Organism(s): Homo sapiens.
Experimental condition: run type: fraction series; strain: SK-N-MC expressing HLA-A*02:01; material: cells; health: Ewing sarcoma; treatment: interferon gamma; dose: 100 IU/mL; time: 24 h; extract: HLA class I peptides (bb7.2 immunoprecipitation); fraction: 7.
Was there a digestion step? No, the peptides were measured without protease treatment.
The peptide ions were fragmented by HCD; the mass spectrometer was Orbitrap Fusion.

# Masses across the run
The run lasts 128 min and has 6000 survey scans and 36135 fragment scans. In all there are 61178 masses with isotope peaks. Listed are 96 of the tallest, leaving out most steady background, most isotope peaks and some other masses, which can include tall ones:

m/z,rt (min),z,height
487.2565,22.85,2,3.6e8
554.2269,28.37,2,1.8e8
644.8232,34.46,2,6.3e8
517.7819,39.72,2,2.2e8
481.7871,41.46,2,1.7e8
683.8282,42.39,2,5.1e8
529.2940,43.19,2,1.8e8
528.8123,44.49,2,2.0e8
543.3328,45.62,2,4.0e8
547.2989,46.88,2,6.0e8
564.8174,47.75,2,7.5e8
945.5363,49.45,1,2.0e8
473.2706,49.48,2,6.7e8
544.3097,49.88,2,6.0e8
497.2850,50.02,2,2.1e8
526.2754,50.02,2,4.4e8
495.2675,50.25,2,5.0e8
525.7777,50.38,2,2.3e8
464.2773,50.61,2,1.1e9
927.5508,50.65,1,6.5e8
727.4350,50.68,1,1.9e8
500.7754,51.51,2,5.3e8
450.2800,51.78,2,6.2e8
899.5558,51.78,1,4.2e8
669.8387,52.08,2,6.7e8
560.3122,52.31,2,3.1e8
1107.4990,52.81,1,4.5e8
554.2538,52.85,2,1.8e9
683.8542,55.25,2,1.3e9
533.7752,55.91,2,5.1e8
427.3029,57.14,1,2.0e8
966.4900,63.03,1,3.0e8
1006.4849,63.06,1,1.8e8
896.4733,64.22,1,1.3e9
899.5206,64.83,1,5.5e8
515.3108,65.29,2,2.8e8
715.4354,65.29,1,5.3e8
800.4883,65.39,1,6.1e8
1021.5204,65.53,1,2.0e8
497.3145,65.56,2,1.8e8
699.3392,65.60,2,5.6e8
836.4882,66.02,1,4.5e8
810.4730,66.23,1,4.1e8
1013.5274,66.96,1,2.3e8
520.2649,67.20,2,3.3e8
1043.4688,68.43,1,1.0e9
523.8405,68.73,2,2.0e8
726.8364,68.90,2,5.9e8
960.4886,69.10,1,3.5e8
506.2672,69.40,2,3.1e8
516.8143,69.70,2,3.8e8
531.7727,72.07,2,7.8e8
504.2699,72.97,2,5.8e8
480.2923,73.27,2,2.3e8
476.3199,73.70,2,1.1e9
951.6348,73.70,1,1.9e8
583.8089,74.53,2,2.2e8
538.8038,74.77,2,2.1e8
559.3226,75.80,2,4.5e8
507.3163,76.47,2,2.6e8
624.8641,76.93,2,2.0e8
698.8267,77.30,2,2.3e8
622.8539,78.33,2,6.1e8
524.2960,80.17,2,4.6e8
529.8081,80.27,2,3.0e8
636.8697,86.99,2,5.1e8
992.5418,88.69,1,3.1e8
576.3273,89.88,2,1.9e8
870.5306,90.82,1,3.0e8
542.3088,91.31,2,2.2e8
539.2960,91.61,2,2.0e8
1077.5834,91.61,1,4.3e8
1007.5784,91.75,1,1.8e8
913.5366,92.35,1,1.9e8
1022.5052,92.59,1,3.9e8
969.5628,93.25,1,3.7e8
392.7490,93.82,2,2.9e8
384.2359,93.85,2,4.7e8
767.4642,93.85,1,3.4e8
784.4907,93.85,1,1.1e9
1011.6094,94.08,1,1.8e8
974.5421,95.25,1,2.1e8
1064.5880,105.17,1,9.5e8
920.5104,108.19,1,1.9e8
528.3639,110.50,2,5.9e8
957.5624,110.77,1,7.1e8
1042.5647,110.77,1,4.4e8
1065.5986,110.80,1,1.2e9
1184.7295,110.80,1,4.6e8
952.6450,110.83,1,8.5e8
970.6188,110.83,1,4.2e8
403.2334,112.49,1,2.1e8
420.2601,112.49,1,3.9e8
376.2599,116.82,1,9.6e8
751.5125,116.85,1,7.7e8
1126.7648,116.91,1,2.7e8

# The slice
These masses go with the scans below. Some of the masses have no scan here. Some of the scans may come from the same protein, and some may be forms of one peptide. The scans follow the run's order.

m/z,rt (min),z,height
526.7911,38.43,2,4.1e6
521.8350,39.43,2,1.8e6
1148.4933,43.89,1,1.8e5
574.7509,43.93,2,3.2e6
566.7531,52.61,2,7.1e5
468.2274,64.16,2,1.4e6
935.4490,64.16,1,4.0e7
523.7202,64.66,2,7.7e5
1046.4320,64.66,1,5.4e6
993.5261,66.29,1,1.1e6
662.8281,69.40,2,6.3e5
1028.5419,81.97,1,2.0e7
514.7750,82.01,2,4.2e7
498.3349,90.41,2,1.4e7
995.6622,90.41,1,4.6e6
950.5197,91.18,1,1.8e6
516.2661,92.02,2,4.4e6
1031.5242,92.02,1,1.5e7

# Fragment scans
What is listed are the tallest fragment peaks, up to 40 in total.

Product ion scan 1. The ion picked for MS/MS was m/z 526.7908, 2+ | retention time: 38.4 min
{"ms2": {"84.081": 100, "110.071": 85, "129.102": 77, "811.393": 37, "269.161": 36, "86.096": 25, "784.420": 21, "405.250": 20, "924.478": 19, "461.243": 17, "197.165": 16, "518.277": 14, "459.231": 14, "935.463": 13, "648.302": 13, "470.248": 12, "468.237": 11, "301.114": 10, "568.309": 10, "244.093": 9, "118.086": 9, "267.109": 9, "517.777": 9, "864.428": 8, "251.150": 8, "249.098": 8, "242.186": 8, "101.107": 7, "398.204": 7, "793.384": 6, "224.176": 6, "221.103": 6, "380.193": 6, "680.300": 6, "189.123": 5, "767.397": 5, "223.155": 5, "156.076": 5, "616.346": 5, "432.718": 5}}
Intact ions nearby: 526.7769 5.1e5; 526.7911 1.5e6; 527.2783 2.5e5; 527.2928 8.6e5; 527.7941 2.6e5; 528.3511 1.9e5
Suggested sequence: KINEGLEHL [99%]
Peak labels: y2+ at 269.161, y3+ at 398.204, y5+ at 568.309, y7+ at 811.393, y8+ at 924.478, b2+ at 242.186, b7+ at 784.420, b8++ at 461.243, y2-H2O+ at 251.150, y3-H2O+ at 380.193, y7-H2O+ at 793.384, b2-H2O+ at 224.176, b7-NH3+ at 767.397, a1+ at 101.107, parent-NH3++ at 518.277, int(NE) at 244.093, int(EH-H2O) at 249.098, int(EH) at 267.109, int(NEG) at 301.114, immonium K-NH3 at 84.081, immonium L/I at 86.096, immonium H at 110.071
Probable co-eluting peptide: KLYPNM[+15.9949]TAV (2+), giving y1+ at 118.086, y2+ at 189.123, b3+ at 405.250, b5+ at 616.346, y6+ at 648.302, b7+ at 864.428, b8+ at 935.463

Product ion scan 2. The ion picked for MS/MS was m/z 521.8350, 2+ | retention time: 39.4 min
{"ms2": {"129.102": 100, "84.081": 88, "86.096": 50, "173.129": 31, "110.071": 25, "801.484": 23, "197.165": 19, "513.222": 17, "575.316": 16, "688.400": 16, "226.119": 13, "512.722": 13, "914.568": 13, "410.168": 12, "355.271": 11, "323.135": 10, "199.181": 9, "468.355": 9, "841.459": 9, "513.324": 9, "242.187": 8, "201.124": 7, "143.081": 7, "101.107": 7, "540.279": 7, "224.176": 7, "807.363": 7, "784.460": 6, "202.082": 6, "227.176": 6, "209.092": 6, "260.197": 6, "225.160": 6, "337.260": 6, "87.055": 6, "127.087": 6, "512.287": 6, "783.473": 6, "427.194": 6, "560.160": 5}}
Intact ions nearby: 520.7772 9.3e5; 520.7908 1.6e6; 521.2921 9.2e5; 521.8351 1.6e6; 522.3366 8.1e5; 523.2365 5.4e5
Suggested sequence: KLIISNNKL [99%]
Peak labels: y2+ at 260.197, y5+ at 575.316, y6+ at 688.400, y7+ at 801.484, y8+ at 914.568, b2+ at 242.187, b3+ at 355.271, b4+ at 468.355, b7+ at 783.473, y7-NH3+ at 784.460, b2-H2O+ at 224.176, b2-NH3+ at 225.160, b3-H2O+ at 337.260, a1+ at 101.107, parent-NH3++ at 513.324, immonium K-NH3 at 84.081, immonium L/I at 86.096, immonium N at 87.055

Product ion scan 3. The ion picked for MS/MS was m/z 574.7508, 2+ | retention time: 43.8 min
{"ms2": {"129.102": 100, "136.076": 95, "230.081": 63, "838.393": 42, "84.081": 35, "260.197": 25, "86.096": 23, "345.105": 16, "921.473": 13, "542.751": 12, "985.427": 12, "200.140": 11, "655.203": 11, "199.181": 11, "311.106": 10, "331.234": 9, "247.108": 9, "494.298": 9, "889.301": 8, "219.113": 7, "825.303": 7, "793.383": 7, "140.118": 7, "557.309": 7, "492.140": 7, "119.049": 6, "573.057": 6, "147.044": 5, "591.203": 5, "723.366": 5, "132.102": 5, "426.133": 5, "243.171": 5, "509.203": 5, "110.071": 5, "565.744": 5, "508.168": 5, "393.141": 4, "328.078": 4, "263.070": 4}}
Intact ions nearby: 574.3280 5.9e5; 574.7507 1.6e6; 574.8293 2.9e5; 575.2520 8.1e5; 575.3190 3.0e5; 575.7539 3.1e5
Suggested sequence: YM[+15.9949]DNDYAKL [99%]
Peak labels: y1+ at 132.102, y2+ at 260.197, y3+ at 331.234, y4+ at 494.298, y6+ at 723.366, y7+ at 838.393, y8+ at 985.427, b2+ at 311.106, b3+ at 426.133, b5+ at 655.203, b7+ at 889.301, b8++ at 509.203, y2-NH3+ at 243.171, b2-CH4SO+ at 247.108, b5-CH4SO+ at 591.203, b7-CH4SO+ at 825.303, parent-CH4SO++ at 542.751, parent-H2O++ at 565.744, int(AK) at 200.140, int(M[+15.9949]D) at 263.070, int(DND) at 345.105, int(NDY) at 393.141, int(M[+15.9949]DND) at 492.140, int(DNDY) at 508.168, immonium K-NH3 at 84.081, immonium L/I at 86.096, immonium Y at 136.076

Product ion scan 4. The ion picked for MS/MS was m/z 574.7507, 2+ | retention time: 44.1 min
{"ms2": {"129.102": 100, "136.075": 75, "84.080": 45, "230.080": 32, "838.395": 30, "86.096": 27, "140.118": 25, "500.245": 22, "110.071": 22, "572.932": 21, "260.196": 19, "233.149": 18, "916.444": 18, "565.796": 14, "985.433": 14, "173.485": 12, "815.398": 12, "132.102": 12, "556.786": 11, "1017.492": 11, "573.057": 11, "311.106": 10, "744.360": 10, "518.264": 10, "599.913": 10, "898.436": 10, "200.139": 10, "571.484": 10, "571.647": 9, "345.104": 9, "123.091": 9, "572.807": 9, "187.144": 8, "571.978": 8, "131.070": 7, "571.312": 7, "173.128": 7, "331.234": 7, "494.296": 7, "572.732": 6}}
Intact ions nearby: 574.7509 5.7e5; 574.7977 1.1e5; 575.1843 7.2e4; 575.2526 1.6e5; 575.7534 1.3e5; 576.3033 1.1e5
Same precursor as scan 3 and at about the same time. Recurring here: that scan's b2+, y1+, y2+, y3+, y4+, y7+ and y8+.
Suggested sequence: YM[+15.9949]DNDYAKL [99%]
Peak labels: y1+ at 132.102, y2+ at 260.196, y3+ at 331.234, y4+ at 494.296, y7+ at 838.395, y8+ at 985.433, b2+ at 311.106, int(DND) at 345.104, immonium K-NH3 at 84.080, immonium L/I at 86.096, immonium Y at 136.075

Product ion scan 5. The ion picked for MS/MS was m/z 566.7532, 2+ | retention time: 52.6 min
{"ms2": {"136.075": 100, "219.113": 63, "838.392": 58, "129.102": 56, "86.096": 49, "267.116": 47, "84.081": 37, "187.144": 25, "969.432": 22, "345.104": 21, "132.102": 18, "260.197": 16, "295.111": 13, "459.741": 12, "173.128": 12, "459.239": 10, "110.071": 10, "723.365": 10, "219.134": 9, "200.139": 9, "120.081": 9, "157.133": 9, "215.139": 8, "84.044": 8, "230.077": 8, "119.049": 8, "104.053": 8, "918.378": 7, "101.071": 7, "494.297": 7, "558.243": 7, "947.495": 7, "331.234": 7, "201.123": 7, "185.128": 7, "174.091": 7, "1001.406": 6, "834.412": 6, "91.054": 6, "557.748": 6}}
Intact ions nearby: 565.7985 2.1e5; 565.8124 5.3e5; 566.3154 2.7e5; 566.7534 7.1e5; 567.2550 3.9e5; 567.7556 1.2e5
Relative to scan 4, this peptide measures about 16.00 Da lighter. Recurring here: that scan's y1+, y2+, y3+, y4+ and y7+. Moved by the same mass: that scan's b2+ to 295.111, y8+ to 969.432.
Suggested sequence: YMDNDYAKL [99%]
Peak labels: y1+ at 132.102, y2+ at 260.197, y3+ at 331.234, y4+ at 494.297, y6+ at 723.365, y7+ at 838.392, y8+ at 969.432, b2+ at 295.111, b8+ at 1001.406, a2+ at 267.116, parent-H2O++ at 557.748, parent-NH3++ at 558.243, int(AK) at 200.139, int(DN) at 230.077, int(DND) at 345.104, immonium K-NH3 at 84.081, immonium L/I at 86.096, immonium M at 104.053, immonium Y at 136.075

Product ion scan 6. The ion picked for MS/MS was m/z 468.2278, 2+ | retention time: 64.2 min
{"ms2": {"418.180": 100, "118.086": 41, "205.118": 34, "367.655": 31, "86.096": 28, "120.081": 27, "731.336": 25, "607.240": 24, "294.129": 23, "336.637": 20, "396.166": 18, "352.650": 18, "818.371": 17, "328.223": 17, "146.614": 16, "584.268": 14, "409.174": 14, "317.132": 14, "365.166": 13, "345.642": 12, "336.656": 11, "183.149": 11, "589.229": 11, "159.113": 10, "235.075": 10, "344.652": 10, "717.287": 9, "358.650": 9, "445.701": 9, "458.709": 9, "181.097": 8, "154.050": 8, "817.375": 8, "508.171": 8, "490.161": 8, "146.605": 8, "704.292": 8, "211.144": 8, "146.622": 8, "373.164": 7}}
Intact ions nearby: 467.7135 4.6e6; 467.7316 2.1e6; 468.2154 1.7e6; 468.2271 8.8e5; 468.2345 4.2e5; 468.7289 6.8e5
Suggested sequence: AQDPTAFSV [90%]
Peak labels: y1+ at 118.086, y2+ at 205.118, b6+ at 584.268, b7+ at 731.336, b8+ at 818.371, immonium F at 120.081
Probable co-eluting peptide: SM[+15.9949]SADVPLV (2+), giving b2+ at 235.075, y3+ at 328.223, b5+ at 508.171, b6+ at 607.240, b7+ at 704.292, b8+ at 817.375

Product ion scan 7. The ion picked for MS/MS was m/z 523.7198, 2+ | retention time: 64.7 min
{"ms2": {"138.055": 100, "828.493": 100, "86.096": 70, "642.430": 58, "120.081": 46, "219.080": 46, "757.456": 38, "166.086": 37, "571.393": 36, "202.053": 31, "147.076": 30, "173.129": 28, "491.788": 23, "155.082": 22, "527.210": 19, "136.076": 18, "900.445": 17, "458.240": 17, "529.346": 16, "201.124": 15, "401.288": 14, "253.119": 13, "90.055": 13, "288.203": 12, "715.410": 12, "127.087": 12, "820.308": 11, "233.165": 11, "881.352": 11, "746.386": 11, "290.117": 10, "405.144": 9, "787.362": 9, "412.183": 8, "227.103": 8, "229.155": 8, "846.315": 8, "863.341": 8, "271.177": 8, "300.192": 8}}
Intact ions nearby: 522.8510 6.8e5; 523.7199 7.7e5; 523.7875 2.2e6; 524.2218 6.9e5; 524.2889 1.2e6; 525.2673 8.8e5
Suggested sequence: SIYEGDESF [90%]
Peak labels: y1+ at 166.086, y2+ at 253.119, y7+ at 846.315, b2+ at 201.124, b8+ at 881.352, b8-H2O+ at 863.341, a2+ at 173.129, immonium L/I at 86.096, immonium F at 120.081, immonium Y at 136.076

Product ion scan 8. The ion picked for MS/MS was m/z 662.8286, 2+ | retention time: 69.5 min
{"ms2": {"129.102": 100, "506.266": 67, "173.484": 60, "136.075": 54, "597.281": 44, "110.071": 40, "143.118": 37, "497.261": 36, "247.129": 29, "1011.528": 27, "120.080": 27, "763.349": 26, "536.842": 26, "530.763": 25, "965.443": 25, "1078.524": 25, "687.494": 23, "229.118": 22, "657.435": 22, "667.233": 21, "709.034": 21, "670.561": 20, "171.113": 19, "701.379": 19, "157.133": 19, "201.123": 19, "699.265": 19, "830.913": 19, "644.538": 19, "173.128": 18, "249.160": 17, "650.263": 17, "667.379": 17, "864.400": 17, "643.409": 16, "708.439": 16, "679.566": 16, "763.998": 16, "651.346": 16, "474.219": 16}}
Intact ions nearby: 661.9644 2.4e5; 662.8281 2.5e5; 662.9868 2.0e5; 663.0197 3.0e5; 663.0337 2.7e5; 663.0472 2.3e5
Suggested sequence: KMM[+15.9949]ENLTTLDL [60%]; else KM[+15.9949]MENLTTLDL [40%]
The doubt is over which residue is modified.
Peak labels (top candidate): y2+ at 247.129, b5+ at 650.263, b6+ at 763.349, b7+ at 864.400, b8+ at 965.443, b9+ at 1078.524, b10++ at 597.281, y2-H2O+ at 229.118, b8-H2O++ at 474.219, b9-H2O++ at 530.763

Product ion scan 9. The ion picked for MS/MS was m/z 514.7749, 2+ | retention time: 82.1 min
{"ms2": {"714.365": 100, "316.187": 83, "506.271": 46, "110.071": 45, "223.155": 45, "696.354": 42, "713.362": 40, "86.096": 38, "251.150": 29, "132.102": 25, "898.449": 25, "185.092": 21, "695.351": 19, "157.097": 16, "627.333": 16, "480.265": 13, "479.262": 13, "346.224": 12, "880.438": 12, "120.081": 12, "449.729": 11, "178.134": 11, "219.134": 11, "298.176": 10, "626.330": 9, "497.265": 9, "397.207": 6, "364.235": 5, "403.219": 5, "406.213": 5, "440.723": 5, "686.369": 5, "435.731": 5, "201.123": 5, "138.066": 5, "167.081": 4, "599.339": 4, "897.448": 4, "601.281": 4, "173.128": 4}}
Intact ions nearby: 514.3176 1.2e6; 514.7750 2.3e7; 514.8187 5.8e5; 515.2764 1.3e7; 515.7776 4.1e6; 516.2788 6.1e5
Suggested sequence: HILDFSPSL [99%]
Peak labels: y1+ at 132.102, y2+ at 219.134, y3+ at 316.187, y4+ at 403.219, b2+ at 251.150, b3+ at 364.235, b4+ at 479.262, b5+ at 626.330, b6+ at 713.362, b8+ at 897.448, y2-H2O+ at 201.123, y3-H2O+ at 298.176, b3-H2O+ at 346.224, b6-H2O+ at 695.351, a2+ at 223.155, int(SP-CO) at 157.097, int(SP-H2O) at 167.081, int(SP) at 185.092, immonium L/I at 86.096, immonium H at 110.071, immonium F at 120.081

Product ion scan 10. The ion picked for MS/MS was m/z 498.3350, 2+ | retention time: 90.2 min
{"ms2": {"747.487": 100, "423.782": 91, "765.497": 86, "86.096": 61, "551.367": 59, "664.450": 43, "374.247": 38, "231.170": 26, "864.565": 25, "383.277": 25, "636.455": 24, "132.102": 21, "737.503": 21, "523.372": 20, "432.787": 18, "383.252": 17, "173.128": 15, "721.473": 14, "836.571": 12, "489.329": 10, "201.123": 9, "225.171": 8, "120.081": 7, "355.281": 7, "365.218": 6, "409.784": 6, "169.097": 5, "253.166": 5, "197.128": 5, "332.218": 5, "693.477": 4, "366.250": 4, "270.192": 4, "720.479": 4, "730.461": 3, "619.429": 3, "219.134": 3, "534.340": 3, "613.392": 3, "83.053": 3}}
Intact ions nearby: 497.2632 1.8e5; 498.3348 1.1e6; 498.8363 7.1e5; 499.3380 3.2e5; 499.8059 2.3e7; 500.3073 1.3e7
Suggested sequence: RLLPALTVL [99%]
Peak labels: y1+ at 132.102, y2+ at 231.170, y3+ at 332.218, y6+ at 613.392, b2+ at 270.192, b3+ at 383.277, b5+ at 551.367, b6+ at 664.450, b7+ at 765.497, b7++ at 383.252, b8+ at 864.565, b8++ at 432.787, b2-NH3+ at 253.166, b3-NH3+ at 366.250, b5-NH3+ at 534.340, b7-H2O+ at 747.487, b7-H2O++ at 374.247, b8-H2O++ at 423.782, a3+ at 355.281, a5+ at 523.372, a6+ at 636.455, a7+ at 737.503, a8+ at 836.571, parent-H2O++ at 489.329, int(PA) at 169.097, int(TV-CO) at 173.128, int(TV) at 201.123, immonium L/I at 86.096

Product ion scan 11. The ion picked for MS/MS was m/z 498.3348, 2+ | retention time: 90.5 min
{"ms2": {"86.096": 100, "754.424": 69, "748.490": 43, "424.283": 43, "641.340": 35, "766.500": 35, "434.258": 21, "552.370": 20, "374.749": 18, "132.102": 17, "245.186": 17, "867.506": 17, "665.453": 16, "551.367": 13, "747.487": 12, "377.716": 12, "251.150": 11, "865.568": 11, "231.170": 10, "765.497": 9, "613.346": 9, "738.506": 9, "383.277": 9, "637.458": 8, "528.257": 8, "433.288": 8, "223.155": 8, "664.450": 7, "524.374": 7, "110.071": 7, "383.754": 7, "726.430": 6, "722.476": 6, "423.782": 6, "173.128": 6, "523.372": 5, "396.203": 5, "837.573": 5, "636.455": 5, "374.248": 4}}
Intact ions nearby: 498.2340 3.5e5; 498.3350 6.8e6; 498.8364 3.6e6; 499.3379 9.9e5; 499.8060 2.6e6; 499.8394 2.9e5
Same precursor as scan 10 and at about the same time. Recurring here: scan 10's b3+, b5+, b6+, b7+, y1+ and y2+.
Suggested sequence: RLLPALTVL [99%]
Peak labels: y1+ at 132.102, y2+ at 231.170, b3+ at 383.277, b5+ at 551.367, b6+ at 664.450, b7+ at 765.497, b7-H2O+ at 747.487, b7-H2O++ at 374.248, b8-H2O++ at 423.782, a5+ at 523.372, a6+ at 636.455, immonium L/I at 86.096

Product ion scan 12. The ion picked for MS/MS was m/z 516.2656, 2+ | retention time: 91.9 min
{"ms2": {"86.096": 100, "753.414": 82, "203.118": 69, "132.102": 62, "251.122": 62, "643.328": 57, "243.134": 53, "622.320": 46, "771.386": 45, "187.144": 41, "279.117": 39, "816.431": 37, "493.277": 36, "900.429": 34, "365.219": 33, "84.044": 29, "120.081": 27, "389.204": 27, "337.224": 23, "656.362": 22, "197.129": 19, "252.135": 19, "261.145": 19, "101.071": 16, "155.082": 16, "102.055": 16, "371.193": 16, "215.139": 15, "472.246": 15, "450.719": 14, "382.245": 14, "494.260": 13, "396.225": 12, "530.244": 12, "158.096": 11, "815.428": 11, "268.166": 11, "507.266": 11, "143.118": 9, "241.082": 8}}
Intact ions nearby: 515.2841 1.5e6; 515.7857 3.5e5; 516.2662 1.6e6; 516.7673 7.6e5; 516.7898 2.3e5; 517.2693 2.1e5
Suggested sequence: FMPPGLQEL [99%]
Peak labels: y1+ at 132.102, y2+ at 261.145, y3+ at 389.204, y6+ at 656.362, y7+ at 753.414, b2+ at 279.117, b5+ at 530.244, b6+ at 643.328, b7+ at 771.386, b8+ at 900.429, y2-H2O+ at 243.134, y3-H2O+ at 371.193, a2+ at 251.122, int(PG) at 155.082, int(PPG) at 252.135, int(PGL) at 268.166, int(PPGL) at 365.219, int(PGLQ) at 396.225, int(PPGLQ) at 493.277, int(PPGLQE) at 622.320, immonium E-H2O at 84.044, immonium L/I at 86.096, immonium Q at 101.071, immonium E at 102.055, immonium F at 120.081

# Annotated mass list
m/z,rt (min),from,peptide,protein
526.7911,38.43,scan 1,KINEGLEHL,NAPG
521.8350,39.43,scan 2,KLIISNNKL,LRRC40
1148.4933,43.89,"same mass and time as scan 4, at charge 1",YM[+15.9949]DNDYAKL,NAPG
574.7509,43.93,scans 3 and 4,YM[+15.9949]DNDYAKL,NAPG
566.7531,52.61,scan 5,YMDNDYAKL,NAPG
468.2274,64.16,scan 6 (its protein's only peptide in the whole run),AQDPTAFSV,KNOP1 (rests on one peptide)
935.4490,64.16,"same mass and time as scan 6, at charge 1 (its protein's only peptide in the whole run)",AQDPTAFSV,KNOP1 (rests on one peptide)
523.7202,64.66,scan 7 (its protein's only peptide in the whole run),SIYEGDESF,RWDD4 (rests on one peptide)
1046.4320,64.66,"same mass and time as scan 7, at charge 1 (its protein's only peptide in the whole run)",SIYEGDESF,RWDD4 (rests on one peptide)
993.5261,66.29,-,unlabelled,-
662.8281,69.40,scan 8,KMM[+15.9949]ENLTTLDL (site uncertain),LRRC40
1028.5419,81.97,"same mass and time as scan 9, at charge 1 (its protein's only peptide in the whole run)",HILDFSPSL,KLHDC3 (rests on one peptide)
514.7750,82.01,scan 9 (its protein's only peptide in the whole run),HILDFSPSL,KLHDC3 (rests on one peptide)
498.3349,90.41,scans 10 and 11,RLLPALTVL,LRRC40
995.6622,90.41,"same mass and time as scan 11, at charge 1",RLLPALTVL,LRRC40
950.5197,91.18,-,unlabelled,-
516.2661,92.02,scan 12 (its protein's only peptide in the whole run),FMPPGLQEL,SARS1 (rests on one peptide)
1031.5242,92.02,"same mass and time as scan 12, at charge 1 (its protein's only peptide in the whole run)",FMPPGLQEL,SARS1 (rests on one peptide)

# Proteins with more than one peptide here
- Scans 1, 3, 4 and 5: 2 peptides of Gamma-soluble NSF attachment protein (NAPG, Q99747). These scans cover residues 5-13 and 261-269 of its 312 residues.
- Scans 2, 8, 10 and 11: 3 peptides of Leucine-rich repeat-containing protein 40 (LRRC40, Q9H9A6). These scans cover residues 86-94, 102-110 and 539-549 of its 602 residues.